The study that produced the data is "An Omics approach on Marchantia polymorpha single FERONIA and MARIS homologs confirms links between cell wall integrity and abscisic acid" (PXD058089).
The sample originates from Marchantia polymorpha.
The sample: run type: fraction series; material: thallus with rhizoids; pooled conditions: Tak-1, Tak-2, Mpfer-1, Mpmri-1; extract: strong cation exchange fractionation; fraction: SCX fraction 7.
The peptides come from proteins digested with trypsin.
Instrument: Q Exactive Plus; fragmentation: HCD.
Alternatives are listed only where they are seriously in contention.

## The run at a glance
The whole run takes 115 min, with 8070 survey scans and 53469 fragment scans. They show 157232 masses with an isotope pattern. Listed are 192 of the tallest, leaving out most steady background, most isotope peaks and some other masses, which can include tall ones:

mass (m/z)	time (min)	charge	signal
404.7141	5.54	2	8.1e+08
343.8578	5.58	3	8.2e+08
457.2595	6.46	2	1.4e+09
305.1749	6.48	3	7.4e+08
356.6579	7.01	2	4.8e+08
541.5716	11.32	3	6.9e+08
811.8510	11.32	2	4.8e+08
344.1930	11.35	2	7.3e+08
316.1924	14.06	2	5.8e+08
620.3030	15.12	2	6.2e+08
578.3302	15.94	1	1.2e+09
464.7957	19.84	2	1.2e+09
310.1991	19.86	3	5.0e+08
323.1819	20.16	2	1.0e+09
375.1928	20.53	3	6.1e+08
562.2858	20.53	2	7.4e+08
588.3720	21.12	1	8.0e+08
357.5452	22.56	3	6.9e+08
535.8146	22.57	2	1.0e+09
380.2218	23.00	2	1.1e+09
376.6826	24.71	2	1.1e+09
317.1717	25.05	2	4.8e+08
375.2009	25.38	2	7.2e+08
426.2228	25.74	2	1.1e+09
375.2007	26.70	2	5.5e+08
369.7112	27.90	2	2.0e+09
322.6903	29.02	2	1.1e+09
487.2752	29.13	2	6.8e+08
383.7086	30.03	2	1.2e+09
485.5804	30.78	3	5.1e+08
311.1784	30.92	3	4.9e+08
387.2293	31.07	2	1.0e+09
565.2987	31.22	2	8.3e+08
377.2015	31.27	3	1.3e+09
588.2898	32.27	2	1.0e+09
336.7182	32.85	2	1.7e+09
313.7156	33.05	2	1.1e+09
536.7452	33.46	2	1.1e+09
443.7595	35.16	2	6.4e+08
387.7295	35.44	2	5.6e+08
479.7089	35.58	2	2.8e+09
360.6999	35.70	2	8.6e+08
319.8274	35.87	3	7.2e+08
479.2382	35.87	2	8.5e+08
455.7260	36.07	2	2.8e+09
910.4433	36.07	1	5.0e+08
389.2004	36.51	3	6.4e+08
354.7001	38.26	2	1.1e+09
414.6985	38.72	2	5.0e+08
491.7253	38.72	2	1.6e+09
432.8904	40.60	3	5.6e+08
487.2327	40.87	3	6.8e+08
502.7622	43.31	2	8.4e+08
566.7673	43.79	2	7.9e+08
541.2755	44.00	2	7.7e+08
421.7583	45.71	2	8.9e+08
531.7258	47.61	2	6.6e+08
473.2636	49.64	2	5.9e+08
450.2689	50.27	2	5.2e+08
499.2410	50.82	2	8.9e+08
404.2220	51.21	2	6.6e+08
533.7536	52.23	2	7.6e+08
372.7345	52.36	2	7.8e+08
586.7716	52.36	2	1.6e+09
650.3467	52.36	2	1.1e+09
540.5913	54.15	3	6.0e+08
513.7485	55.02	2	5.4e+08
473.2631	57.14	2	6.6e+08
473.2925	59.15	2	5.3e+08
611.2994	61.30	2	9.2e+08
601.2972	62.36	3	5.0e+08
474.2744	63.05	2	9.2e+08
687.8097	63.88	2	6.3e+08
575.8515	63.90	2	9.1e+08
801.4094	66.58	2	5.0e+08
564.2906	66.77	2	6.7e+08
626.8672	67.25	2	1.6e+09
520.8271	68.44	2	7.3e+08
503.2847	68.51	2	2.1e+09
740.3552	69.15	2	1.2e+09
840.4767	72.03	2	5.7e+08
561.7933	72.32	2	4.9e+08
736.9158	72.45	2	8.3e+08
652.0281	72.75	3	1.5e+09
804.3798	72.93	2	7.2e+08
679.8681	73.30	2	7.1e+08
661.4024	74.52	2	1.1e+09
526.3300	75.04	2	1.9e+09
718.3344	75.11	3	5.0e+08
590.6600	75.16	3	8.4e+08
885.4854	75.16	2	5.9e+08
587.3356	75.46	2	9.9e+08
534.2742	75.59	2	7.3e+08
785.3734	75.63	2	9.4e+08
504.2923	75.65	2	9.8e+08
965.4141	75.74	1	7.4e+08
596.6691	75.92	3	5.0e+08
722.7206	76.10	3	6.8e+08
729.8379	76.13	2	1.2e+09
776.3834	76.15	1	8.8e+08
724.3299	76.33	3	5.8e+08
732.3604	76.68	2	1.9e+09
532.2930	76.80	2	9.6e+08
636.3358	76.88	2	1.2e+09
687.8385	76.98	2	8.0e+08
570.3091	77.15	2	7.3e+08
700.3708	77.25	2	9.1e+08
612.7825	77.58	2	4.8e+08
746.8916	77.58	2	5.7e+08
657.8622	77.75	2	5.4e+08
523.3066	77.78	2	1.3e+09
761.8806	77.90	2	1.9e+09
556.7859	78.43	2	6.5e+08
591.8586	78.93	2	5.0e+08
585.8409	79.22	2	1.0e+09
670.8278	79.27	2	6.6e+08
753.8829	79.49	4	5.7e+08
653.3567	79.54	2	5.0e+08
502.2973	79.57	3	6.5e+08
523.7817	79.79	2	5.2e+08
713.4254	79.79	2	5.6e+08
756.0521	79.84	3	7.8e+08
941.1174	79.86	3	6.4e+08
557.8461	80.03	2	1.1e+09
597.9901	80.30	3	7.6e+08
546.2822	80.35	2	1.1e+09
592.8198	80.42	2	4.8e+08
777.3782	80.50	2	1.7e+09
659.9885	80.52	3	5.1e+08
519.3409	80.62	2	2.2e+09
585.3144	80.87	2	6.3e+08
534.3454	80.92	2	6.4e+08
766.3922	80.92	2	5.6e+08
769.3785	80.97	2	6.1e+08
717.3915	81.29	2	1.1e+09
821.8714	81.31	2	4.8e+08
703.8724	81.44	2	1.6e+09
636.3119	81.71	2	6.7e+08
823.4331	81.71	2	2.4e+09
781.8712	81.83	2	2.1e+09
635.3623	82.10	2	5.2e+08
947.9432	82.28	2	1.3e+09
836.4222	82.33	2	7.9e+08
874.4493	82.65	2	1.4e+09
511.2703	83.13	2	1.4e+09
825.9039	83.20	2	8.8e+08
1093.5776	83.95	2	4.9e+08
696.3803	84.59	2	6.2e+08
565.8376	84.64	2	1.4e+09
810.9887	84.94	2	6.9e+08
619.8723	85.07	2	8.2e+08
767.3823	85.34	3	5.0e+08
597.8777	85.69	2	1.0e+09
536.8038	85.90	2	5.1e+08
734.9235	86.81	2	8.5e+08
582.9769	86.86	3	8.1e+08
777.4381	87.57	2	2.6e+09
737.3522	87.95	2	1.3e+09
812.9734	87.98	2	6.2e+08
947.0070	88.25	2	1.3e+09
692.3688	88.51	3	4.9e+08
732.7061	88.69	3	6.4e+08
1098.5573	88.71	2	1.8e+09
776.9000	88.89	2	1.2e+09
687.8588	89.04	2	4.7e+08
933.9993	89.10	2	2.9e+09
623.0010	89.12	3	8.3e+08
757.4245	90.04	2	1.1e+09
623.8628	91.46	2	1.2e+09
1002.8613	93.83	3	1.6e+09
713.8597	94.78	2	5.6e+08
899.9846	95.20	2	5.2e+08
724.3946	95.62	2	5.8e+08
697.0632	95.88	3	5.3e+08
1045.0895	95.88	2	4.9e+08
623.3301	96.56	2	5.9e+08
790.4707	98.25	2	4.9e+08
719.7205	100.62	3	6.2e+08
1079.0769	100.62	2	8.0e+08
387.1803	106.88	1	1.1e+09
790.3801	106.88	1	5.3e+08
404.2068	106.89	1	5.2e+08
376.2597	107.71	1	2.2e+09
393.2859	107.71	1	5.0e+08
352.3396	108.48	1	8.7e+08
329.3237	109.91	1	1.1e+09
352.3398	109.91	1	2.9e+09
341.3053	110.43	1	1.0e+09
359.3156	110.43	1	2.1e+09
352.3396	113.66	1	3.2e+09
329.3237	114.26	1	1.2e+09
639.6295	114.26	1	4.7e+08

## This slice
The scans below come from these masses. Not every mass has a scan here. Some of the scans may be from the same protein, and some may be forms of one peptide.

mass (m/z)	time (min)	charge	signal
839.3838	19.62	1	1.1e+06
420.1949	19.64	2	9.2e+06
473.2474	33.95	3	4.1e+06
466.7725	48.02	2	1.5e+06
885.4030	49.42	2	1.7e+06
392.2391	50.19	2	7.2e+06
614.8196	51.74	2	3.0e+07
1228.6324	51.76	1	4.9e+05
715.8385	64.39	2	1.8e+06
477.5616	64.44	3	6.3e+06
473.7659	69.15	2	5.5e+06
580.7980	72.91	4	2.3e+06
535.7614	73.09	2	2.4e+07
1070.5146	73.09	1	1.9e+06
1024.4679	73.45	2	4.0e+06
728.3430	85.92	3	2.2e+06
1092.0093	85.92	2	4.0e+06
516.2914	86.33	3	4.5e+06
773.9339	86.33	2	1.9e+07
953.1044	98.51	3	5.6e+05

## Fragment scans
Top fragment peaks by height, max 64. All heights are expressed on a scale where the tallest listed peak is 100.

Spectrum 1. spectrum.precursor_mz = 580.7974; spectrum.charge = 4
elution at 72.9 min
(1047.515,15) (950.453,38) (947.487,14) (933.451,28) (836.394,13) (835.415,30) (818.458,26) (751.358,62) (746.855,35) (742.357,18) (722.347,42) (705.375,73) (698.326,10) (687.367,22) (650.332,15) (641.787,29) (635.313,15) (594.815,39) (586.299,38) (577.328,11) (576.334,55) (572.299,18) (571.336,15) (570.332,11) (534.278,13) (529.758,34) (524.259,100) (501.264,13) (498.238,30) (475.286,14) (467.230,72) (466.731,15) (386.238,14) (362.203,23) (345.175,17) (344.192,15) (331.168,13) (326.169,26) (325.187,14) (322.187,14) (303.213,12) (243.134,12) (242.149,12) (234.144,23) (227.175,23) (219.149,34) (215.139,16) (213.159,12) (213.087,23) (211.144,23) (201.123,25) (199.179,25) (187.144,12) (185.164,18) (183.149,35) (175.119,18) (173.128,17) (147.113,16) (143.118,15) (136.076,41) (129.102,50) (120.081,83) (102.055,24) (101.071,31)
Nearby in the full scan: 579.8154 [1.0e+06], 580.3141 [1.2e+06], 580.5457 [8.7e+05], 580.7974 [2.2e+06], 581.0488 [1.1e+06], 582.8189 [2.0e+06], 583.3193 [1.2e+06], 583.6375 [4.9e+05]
Assigned peaks: none
Possible identities: unidentified

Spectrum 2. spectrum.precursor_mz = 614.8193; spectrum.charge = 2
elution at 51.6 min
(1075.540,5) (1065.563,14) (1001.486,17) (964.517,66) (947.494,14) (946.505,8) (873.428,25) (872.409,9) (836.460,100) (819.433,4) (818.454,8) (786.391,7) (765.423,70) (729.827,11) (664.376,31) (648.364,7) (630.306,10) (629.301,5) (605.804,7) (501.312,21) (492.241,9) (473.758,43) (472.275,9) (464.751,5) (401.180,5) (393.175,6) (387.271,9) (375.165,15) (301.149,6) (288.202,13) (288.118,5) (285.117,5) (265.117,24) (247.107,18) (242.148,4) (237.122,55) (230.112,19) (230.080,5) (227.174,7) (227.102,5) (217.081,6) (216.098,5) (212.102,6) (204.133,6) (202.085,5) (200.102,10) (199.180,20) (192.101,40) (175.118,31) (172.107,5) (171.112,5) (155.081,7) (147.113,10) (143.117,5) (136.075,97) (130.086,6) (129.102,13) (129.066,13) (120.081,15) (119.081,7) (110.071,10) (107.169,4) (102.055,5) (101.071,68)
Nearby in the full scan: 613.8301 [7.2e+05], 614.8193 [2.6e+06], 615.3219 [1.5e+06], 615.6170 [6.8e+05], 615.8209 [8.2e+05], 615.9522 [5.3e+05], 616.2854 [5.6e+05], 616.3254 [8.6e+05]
Assigned peaks:
101.07 immonium Q
136.08 immonium Y
172.11 internal QA-CO
175.12 y1+
200.10 internal QA
212.10 internal TQ-H2O
230.11 internal TQ
237.12 a2+
247.11 b2-H2O+
265.12 b2+
288.20 y2+
301.15 internal TQA
375.17 b3-H2O+
387.27 y3+
393.18 b3+
473.76 y8-H2O++
501.31 y4+
664.38 y5+
765.42 y6+
818.45 y7-H2O+
819.43 y7-NH3+
836.46 y7+
946.51 y8-H2O+
947.49 y8-NH3+
964.52 y8+
1065.56 y9+
Possible identities: {"YTQATYNVLR": "99%"}
Source protein: PPPDE domain-containing protein (AXG93_167s1330, A0A176WQP1)

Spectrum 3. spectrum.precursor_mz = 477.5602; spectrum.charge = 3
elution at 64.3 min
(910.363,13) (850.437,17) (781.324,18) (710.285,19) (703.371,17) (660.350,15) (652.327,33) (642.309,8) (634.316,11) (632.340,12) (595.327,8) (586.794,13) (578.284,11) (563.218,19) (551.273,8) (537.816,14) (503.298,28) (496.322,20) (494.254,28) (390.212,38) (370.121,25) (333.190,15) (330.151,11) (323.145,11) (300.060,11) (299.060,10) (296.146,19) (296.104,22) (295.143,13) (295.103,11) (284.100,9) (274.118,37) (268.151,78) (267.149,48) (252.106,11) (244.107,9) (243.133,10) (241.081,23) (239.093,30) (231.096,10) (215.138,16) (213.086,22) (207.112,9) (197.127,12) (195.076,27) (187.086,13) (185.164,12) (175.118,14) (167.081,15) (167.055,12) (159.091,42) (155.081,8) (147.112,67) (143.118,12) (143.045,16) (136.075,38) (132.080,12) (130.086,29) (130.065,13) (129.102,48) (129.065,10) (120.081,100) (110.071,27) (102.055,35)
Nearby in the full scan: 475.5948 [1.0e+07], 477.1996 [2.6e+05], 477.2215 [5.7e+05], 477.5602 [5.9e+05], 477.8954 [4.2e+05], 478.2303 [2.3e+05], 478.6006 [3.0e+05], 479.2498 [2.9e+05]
Assigned peaks:
102.06 a1+
110.07 immonium H
120.08 immonium F
129.10 y1-H2O+
130.09 y1-NH3+
147.11 y1+
159.09 immonium W
215.14 internal EL-CO
231.10 a2+
241.08 b2-H2O+
243.13 internal EL
244.11 internal GW
252.11 internal NH
323.15 internal ANH
333.19 y2+
390.21 y3+
494.25 y8++
503.30 y4+
551.27 y9++
563.22 b5-H2O+
578.28 y10-NH3++
586.79 y10++
632.34 y5+
642.31 y11-H2O++
703.37 y6+
710.29 b6-H2O+
781.32 b7-H2O+
850.44 y7+
910.36 b8-H2O+
Possible identities: {"EEANHFAELGWK": "99%"}
Source protein: VOC domain-containing protein (AXG93_1409s1000, A0A176WJK1)

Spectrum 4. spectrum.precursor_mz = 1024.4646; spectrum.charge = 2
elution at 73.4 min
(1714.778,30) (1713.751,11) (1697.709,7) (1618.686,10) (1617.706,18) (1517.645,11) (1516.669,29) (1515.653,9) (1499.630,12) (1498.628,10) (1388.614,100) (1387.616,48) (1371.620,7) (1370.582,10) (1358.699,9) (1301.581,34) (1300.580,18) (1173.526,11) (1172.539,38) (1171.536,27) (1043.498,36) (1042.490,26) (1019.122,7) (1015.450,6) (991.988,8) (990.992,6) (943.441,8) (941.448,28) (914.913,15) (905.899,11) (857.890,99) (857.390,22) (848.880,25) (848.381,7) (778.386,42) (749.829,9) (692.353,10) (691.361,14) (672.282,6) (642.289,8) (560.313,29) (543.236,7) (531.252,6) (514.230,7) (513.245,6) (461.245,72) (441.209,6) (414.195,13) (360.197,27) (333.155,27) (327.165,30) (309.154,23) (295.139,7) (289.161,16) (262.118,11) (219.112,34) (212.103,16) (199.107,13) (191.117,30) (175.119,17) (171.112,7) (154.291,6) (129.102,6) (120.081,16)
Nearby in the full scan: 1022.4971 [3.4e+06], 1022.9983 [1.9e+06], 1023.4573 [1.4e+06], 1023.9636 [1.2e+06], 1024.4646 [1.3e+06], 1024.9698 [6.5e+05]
Assigned peaks: none
Possible identities: unknown
Several fragments fit a peptide of similar m/z: AFNPTQSEETYSMVTANR/2 at m/z 1023.46, with y1+ 175.12, b2+ 219.11, y2+ 289.16, b3+ 333.16, y3+ 360.20, y4+ 461.25, y5+ 560.31, y7+ 778.39, y8+ 941.45, y10+ 1171.54, y11+ 1300.58, y12+ 1387.62

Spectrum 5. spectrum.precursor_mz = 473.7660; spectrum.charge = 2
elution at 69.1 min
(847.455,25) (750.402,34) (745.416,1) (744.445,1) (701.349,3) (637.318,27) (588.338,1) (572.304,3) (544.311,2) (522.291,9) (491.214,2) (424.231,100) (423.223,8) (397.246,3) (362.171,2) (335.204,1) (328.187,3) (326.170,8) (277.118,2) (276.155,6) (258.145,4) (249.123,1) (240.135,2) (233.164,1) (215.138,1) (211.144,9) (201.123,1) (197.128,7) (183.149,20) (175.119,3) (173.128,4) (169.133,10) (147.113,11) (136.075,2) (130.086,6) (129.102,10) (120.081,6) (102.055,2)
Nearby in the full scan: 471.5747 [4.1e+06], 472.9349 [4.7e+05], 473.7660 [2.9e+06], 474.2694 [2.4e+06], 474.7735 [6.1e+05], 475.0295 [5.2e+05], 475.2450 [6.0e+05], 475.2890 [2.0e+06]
Assigned peaks:
102.06 immonium E
120.08 immonium F
129.10 y1-H2O+
130.09 y1-NH3+
147.11 y1+
169.13 a2+
183.15 internal PL-CO
197.13 b2+
211.14 internal PL
249.12 internal FE-CO
258.15 y2-H2O+
276.16 y2+
277.12 internal FE
326.17 internal PLD
328.19 internal LDV
362.17 internal DVF
423.22 y3+
424.23 y7++
491.21 internal DVFE
522.29 y4+
572.30 internal PLDVF
637.32 y5+
701.35 internal PLDVFE
750.40 y6+
847.46 y7+
Possible identities: {"VPLDVFEK": "99%"}
Source protein: Uncharacterized protein (AXG93_1913s1950, A0A176WKC9)

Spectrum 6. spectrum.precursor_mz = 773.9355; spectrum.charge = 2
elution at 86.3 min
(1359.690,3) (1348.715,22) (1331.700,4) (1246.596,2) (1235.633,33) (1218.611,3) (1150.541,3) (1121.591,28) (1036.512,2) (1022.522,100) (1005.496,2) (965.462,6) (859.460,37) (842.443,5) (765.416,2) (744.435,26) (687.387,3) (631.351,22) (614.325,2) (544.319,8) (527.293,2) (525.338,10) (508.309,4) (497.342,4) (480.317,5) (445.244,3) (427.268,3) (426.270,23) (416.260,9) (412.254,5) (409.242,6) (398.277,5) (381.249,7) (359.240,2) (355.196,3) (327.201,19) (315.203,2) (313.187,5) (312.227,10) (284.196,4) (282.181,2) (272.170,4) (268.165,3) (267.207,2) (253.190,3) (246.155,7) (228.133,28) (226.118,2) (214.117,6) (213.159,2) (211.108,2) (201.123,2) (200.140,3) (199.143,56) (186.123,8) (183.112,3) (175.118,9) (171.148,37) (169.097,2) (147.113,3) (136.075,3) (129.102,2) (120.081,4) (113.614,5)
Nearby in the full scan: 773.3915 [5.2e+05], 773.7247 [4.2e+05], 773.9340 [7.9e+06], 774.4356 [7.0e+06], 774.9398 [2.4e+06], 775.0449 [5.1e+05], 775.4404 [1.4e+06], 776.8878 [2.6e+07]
Assigned peaks:
136.08 immonium Y
171.15 a2+
175.12 y1+
183.11 internal LS-H2O
186.12 internal NV-CO
199.14 b2+
200.14 internal LN-CO
201.12 internal LS
213.16 internal VL
214.12 internal NV
228.13 internal LN
246.16 y2+
312.23 b3+
327.20 internal VLN
359.24 y3+
398.28 a4+
409.24 b4-NH3+
416.26 y4+
426.27 b4+
497.34 a5+
508.31 b5-NH3+
525.34 b5+
527.29 y5-NH3+
544.32 y5+
614.33 y6-NH3+
631.35 y6+
744.44 y7+
765.42 p-NH3++
859.46 y8+
1005.50 y9-NH3+
1022.52 y9+
1121.59 y10+
1218.61 y11-NH3+
1235.63 y11+
1331.70 y12-NH3+
1348.72 y12+
Possible identities: {"VVLNVYDLSQGLAR": "99%"}
Source protein: PPPDE domain-containing protein (AXG93_167s1330, A0A176WQP1)

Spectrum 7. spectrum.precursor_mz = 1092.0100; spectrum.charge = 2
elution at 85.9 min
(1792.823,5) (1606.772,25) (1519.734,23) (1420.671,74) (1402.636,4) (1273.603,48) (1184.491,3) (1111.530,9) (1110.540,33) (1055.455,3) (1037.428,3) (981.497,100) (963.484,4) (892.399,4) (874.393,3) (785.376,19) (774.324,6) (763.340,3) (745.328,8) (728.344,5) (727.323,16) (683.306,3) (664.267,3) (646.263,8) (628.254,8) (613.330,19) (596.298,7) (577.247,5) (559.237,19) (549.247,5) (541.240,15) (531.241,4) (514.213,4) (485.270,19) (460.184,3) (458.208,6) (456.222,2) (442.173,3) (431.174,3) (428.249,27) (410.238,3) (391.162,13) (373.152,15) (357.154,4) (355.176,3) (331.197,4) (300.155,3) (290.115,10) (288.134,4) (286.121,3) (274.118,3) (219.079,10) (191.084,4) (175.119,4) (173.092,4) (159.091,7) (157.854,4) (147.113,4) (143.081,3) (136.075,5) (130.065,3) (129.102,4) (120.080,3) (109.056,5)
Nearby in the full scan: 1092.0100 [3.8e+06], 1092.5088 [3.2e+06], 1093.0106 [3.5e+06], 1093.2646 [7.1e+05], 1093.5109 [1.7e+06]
Assigned peaks:
120.08 immonium F
129.10 y1-H2O+
136.08 immonium Y
147.11 y1+
159.09 immonium W
173.09 internal AT
191.08 a2+
219.08 b2+
274.12 internal WS
288.13 internal TW
290.12 b3+
331.20 y3+
373.15 b4-H2O+
391.16 b4+
410.24 y4-H2O+
428.25 y4+
485.27 y5+
549.25 a5+
559.24 b5-H2O+
577.25 b5+
596.30 y6-NH3+
613.33 y6+
646.26 b6-H2O+
745.33 b7-H2O+
763.34 b7+
785.38 y8+
892.40 b8-H2O+
963.48 y10-H2O+
981.50 y10+
1055.46 b9-H2O+
1110.54 y11+
1273.60 y12+
1420.67 y13+
1519.73 y14+
1606.77 y15+
Possible identities: {"SMATWSVFYEPVGDQGPPSK": "99%"}
Source protein: Bet v I/Major latex protein domain-containing protein (AXG93_698s1070, A0A176VEK5)

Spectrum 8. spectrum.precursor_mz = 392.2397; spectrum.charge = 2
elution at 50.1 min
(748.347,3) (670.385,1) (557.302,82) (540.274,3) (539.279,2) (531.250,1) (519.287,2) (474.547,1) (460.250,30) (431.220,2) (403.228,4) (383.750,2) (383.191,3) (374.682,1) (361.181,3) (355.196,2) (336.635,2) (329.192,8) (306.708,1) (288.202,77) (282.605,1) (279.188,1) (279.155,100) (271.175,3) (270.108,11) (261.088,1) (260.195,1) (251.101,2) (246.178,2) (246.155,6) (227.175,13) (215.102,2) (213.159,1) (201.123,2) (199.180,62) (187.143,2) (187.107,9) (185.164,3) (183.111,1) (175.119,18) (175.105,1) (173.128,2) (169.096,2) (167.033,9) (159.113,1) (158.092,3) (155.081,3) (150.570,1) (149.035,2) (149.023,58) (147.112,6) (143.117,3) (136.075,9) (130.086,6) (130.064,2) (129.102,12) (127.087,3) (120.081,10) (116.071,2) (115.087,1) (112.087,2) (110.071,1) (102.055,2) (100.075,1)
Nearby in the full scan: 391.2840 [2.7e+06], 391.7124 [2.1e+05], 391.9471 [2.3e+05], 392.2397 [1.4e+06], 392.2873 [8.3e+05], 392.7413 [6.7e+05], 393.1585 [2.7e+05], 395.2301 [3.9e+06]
Assigned peaks:
112.09 immonium R-NH3
127.09 internal PG-CO
155.08 internal PG
158.09 y1-NH3+
175.12 y1+
199.18 a2+
227.18 b2+
270.11 internal PGD
271.18 y2-NH3+
279.16 y5++
288.20 y2+
383.19 internal LPGD
403.23 y3+
460.25 y4+
540.27 y5-NH3+
557.30 y5+
670.39 y6+
Possible identities: {"LLPGDLR": "99%"}
Source protein: [phosphatase 2A protein]-leucine-carboxy methyltransferase (AXG93_1962s1680, A0A176WFC7)

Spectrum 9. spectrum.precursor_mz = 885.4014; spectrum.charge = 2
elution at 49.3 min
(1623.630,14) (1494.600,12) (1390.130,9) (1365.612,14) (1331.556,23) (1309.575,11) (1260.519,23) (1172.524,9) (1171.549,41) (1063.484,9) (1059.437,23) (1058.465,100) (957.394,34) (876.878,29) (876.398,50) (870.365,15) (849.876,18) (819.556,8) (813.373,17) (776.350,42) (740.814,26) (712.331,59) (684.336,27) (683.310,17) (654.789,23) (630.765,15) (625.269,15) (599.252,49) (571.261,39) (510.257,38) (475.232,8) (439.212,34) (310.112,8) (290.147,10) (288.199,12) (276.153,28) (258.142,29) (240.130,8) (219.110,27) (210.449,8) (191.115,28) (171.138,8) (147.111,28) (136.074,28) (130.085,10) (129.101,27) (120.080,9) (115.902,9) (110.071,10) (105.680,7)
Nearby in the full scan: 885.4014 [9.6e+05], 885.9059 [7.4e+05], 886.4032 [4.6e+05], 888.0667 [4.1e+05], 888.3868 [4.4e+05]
Assigned peaks: none
Possible identities: no reliable match

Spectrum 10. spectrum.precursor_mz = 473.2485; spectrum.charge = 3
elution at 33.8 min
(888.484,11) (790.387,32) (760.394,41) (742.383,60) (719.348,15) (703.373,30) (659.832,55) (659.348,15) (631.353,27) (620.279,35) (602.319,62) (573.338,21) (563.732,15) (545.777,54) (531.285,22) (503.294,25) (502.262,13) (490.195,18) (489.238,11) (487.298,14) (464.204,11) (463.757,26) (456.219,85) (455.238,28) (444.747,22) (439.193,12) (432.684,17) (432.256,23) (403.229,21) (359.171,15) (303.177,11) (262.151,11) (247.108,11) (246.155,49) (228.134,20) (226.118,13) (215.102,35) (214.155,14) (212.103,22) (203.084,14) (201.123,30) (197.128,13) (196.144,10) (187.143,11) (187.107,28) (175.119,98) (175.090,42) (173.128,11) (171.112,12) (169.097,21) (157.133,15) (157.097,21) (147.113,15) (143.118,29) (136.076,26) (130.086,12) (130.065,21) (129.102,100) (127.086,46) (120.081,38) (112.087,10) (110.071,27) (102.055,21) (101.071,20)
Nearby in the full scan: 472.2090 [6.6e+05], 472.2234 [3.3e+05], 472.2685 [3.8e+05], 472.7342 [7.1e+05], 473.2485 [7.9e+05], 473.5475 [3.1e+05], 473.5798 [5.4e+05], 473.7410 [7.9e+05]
Assigned peaks:
102.06 immonium E
112.09 immonium R-NH3
175.12 y1+
187.11 a2+
215.10 b2+
502.26 y8++
545.78 y9++
602.32 y10++
659.83 y11++
Possible identities: {"VDLSRGEGRC[Carbamidomethyl]IR": "95%"}
Source protein: Uncharacterized protein (Mp_3g08180, A0AAF6AYL6)

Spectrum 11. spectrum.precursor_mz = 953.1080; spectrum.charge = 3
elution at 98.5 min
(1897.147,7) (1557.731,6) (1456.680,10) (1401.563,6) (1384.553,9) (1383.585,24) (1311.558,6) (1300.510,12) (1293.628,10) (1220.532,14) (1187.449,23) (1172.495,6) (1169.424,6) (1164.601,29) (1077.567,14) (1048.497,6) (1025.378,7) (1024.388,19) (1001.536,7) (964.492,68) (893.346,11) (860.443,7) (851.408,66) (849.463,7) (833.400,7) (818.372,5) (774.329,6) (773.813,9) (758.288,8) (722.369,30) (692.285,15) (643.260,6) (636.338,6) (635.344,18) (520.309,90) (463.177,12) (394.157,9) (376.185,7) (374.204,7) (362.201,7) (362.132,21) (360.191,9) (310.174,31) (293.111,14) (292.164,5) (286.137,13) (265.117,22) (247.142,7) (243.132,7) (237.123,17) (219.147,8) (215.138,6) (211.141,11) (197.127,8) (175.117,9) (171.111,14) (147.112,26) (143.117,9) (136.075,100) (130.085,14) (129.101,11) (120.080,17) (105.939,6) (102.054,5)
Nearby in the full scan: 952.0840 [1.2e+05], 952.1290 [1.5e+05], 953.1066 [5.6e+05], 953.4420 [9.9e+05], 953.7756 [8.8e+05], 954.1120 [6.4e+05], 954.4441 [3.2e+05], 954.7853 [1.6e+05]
Assigned peaks:
102.05 immonium E
120.08 immonium F
129.10 y1-H2O+
130.09 y1-NH3+
136.08 immonium Y
143.12 a2+
147.11 y1+
171.11 b2+
197.13 internal IT-H2O
211.14 internal PL
215.14 internal IT
237.12 internal TY-CO
243.13 internal LE
265.12 internal TY
286.14 b3+
292.16 y2-H2O+
293.11 internal YE
310.17 y2+
374.20 internal PLY
394.16 internal TYE
520.31 y4+
722.37 y6+
833.40 y7-H2O+
851.41 y7+
893.35 b8+
964.49 y8+
1024.39 b9+
1077.57 y9+
1164.60 y10+
1187.45 b10+
Possible identities: {"VADFSDEEMYITYESLLESDPLYK": "99%"}
Source protein: Bet v I/Major latex protein domain-containing protein (AXG93_698s1070, A0A176VEK5)

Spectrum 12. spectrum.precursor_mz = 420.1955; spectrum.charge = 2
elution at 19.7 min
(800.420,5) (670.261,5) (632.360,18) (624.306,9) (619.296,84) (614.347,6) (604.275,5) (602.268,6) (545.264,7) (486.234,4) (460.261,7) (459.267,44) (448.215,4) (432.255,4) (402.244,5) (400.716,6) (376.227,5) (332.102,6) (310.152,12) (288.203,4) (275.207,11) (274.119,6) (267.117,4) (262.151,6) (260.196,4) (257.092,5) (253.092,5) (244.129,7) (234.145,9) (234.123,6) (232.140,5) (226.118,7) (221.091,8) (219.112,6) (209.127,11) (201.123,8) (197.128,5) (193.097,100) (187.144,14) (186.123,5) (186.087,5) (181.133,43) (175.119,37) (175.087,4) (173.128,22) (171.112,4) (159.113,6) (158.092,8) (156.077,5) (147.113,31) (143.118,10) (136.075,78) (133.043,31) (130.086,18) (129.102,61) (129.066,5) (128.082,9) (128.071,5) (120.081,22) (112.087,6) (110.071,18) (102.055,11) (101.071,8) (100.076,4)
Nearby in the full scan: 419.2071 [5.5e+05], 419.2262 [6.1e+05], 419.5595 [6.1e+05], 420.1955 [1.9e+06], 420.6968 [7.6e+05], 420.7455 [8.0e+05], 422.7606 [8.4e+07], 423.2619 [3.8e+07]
Assigned peaks:
112.09 immonium R-NH3
133.04 immonium C(cam)
136.08 immonium Y
158.09 y1-NH3+
175.12 y1+
193.10 a2+
221.09 b2+
288.20 y2+
310.15 y5++
332.10 internal C[Carbamidomethyl]GN
402.24 y3+
459.27 y4+
602.27 y5-NH3+
619.30 y5+
Possible identities: {"GYC[Carbamidomethyl]GNIR": "85%"}
Source protein: VOC domain-containing protein (AXG93_1409s1000, A0A176WJK1)

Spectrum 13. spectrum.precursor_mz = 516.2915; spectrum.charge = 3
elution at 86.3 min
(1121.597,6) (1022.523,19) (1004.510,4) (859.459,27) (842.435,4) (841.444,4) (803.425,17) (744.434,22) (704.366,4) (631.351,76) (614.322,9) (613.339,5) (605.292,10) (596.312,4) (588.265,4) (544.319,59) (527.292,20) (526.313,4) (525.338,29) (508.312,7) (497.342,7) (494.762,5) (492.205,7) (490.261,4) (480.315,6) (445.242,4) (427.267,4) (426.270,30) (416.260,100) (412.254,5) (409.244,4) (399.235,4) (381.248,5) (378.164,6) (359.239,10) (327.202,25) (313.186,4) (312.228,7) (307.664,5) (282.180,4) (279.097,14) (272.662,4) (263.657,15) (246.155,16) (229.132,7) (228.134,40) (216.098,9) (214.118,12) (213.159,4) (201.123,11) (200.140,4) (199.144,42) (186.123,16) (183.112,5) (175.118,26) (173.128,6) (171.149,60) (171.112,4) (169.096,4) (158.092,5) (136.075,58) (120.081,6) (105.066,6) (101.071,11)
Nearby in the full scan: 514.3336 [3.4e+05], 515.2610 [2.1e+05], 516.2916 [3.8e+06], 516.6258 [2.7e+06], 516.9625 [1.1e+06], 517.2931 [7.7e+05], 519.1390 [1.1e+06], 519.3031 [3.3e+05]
Same neutral mass as scan 6, at another charge and at about the same time. Recurring here: scan 6's y3+, y4+, y5+, y6+, y7+, y8+, y9+ and y10+.
Assigned peaks:
101.07 immonium Q
136.08 immonium Y
158.09 y1-NH3+
171.11 internal GL
171.15 a2+
173.13 internal LS-CO
175.12 y1+
183.11 internal LS-H2O
186.12 internal NV-CO
199.14 b2+
200.14 internal LN-CO
201.12 internal LS
213.16 internal VL
214.12 internal NV
216.10 internal SQ
228.13 internal LN
229.13 y2-NH3+
246.16 y2+
272.66 y5++
279.10 internal YD
307.66 y6-NH3++
312.23 b3+
327.20 internal VLN
359.24 y3+
378.16 internal VYD
399.24 y4-NH3+
409.24 b4-NH3+
416.26 y4+
426.27 b4+
492.21 internal NVYD
497.34 a5+
508.31 b5-NH3+
525.34 b5+
527.29 y5-NH3+
544.32 y5+
613.34 y6-H2O+
614.32 y6-NH3+
631.35 y6+
744.43 y7+
803.43 b7+
841.44 y8-H2O+
842.44 y8-NH3+
859.46 y8+
1004.51 y9-H2O+
1022.52 y9+
1121.60 y10+
Possible identities: {"VVLNVYDLSQGLAR": "99%"}
Source protein: PPPDE domain-containing protein (AXG93_167s1330, A0A176WQP1)

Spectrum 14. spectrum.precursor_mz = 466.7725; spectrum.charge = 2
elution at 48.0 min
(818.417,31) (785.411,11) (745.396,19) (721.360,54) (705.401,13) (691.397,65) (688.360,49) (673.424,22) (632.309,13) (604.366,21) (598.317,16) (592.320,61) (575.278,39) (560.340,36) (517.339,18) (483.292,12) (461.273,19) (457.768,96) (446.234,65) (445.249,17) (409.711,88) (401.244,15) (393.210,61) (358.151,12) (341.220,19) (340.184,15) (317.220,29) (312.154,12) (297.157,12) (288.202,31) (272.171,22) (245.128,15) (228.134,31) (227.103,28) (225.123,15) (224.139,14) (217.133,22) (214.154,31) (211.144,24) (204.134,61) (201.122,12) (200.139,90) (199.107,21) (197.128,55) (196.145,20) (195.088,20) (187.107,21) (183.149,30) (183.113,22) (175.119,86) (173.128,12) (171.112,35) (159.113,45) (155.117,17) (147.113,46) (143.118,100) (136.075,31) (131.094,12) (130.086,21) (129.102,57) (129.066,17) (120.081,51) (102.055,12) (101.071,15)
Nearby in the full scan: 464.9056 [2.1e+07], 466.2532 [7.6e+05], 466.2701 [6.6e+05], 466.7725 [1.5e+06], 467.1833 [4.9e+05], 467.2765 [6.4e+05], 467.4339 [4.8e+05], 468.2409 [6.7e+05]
Assigned peaks:
101.07 a1+
129.10 y1-H2O+
130.09 y1-NH3+
147.11 y1+
187.11 y2-NH3+
204.13 y2+
214.15 a2+
224.14 b2-H2O+
225.12 b2-NH3+
312.15 b3-NH3+
317.22 y3+
457.77 p-H2O++
517.34 y5+
598.32 b6-H2O+
604.37 y6+
691.40 y7+
Possible identities: {"QLSSSLLGK": "99%"}
Source protein: PPPDE domain-containing protein (AXG93_167s1330, A0A176WQP1)

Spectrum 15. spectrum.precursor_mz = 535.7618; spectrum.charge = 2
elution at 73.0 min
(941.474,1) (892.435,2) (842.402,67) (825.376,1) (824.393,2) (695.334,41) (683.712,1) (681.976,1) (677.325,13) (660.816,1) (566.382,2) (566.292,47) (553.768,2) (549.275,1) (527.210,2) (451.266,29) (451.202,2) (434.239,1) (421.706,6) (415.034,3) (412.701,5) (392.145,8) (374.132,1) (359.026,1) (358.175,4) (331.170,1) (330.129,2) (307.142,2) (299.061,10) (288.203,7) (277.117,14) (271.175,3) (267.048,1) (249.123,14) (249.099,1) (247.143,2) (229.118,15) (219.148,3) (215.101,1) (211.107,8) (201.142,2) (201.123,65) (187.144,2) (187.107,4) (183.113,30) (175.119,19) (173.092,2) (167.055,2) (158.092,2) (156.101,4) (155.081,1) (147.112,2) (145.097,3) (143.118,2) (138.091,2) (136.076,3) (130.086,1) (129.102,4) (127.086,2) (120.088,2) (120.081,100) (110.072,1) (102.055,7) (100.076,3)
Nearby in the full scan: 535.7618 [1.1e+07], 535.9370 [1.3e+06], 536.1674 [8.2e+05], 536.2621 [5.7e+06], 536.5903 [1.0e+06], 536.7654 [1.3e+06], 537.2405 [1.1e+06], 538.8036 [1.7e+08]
Assigned peaks:
102.06 a1+
120.08 immonium F
136.08 immonium Y
158.09 y1-NH3+
175.12 y1+
201.12 a2+
211.11 b2-H2O+
219.15 internal VF-CO
229.12 b2+
247.14 internal VF
249.12 internal FE-CO
271.18 y2-NH3+
277.12 internal FE
288.20 y2+
358.18 b3-H2O+
374.13 internal FED-H2O
392.15 internal FED
412.70 y6-H2O++
421.71 y6++
434.24 y3-NH3+
451.27 y3+
566.29 y4+
677.33 y5-H2O+
695.33 y5+
824.39 y6-H2O+
825.38 y6-NH3+
842.40 y6+
941.47 y7+
Possible identities: {"EVFEDYLR": "99%"}
Source protein: PPPDE domain-containing protein (AXG93_167s1330, A0A176WQP1)

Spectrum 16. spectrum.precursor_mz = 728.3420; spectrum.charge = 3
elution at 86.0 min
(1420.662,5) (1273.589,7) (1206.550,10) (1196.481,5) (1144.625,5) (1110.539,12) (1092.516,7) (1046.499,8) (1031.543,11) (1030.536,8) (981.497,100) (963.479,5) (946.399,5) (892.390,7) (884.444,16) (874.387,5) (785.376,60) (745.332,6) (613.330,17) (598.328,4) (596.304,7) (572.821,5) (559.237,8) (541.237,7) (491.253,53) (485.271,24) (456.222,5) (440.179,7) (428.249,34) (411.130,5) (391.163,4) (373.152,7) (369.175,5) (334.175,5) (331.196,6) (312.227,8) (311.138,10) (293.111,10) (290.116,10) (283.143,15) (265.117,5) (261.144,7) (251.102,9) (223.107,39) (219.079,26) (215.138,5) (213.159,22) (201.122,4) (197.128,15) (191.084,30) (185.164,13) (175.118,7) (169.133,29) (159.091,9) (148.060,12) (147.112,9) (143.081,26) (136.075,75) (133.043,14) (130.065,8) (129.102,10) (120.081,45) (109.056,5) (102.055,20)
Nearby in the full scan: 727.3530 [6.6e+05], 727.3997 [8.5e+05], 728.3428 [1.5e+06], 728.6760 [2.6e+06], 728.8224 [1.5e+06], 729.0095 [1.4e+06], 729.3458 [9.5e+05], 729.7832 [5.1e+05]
The same neutral mass as scan 7, at another charge and at about the same time. Recurring here: that scan's y3+, y4+, y5+, y6+, y8+, y10+, y11+ and y13+.
Assigned peaks:
102.06 immonium E
120.08 immonium F
129.10 y1-H2O+
136.08 immonium Y
147.11 y1+
159.09 immonium W
169.13 internal PV-CO
191.08 a2+
197.13 internal PV
219.08 b2+
265.12 internal YE-CO
283.14 internal FY-CO
290.12 b3+
293.11 internal YE
311.14 internal FY
331.20 y3+
334.18 internal SVF
369.18 internal PVGD
373.15 b4-H2O+
391.16 b4+
428.25 y4+
440.18 internal FYE
485.27 y5+
491.25 y10++
559.24 b5-H2O+
596.30 y6-NH3+
613.33 y6+
745.33 b7-H2O+
785.38 y8+
884.44 y9+
963.48 y10-H2O+
981.50 y10+
1110.54 y11+
1420.66 y13+
Possible identities: {"SMATWSVFYEPVGDQGPPSK": "99%"}
Source protein: Bet v I/Major latex protein domain-containing protein (AXG93_698s1070, A0A176VEK5)

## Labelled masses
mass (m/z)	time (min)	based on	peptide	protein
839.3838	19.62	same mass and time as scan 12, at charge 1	GYC[Carbamidomethyl]GNIR	VOC domain-containing protein (A0A176WJK1)
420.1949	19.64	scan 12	GYC[Carbamidomethyl]GNIR	VOC domain-containing protein (A0A176WJK1)
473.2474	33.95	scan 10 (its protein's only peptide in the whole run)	VDLSRGEGRC[Carbamidomethyl]IR	Uncharacterized protein (A0AAF6AYL6) (rests on one peptide)
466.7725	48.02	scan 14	QLSSSLLGK	PPPDE domain-containing protein (A0A176WQP1)
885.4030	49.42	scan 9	unknown	-
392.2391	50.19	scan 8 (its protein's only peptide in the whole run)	LLPGDLR	[phosphatase 2A protein]-leucine-carboxy methyltransferase (A0A176WFC7) (rests on one peptide)
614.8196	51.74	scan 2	YTQATYNVLR	PPPDE domain-containing protein (A0A176WQP1)
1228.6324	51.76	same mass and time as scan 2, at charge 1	YTQATYNVLR	PPPDE domain-containing protein (A0A176WQP1)
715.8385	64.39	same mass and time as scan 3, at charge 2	EEANHFAELGWK	VOC domain-containing protein (A0A176WJK1)
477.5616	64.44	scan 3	EEANHFAELGWK	VOC domain-containing protein (A0A176WJK1)
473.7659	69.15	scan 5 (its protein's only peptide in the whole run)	VPLDVFEK	Uncharacterized protein (A0A176WKC9) (rests on one peptide)
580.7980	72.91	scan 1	unknown	-
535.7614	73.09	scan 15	EVFEDYLR	PPPDE domain-containing protein (A0A176WQP1)
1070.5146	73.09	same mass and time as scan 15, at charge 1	EVFEDYLR	PPPDE domain-containing protein (A0A176WQP1)
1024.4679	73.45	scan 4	unknown	-
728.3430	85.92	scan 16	SMATWSVFYEPVGDQGPPSK	Bet v I/Major latex protein domain-containing protein (A0A176VEK5)
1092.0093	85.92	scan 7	SMATWSVFYEPVGDQGPPSK	Bet v I/Major latex protein domain-containing protein (A0A176VEK5)
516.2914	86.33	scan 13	VVLNVYDLSQGLAR	PPPDE domain-containing protein (A0A176WQP1)
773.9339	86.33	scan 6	VVLNVYDLSQGLAR	PPPDE domain-containing protein (A0A176WQP1)
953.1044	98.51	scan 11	VADFSDEEMYITYESLLESDPLYK	Bet v I/Major latex protein domain-containing protein (A0A176VEK5)

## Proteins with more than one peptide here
- Scans 2, 6, 13, 14 and 15: 4 peptides of PPPDE domain-containing protein (AXG93_167s1330, A0A176WQP1). These scans cover residues 8-30, 80-87 and 93-102 of its 297 residues.
- Scans 3 and 12: 2 peptides of VOC domain-containing protein (AXG93_1409s1000, A0A176WJK1). These scans cover residues 51-62 and 86-92 of its 145 residues.
- Scans 7, 11 and 16: 2 peptides of Bet v I/Major latex protein domain-containing protein (AXG93_698s1070, A0A176VEK5). These scans cover residues 72-95 and 112-131 of its 163 residues.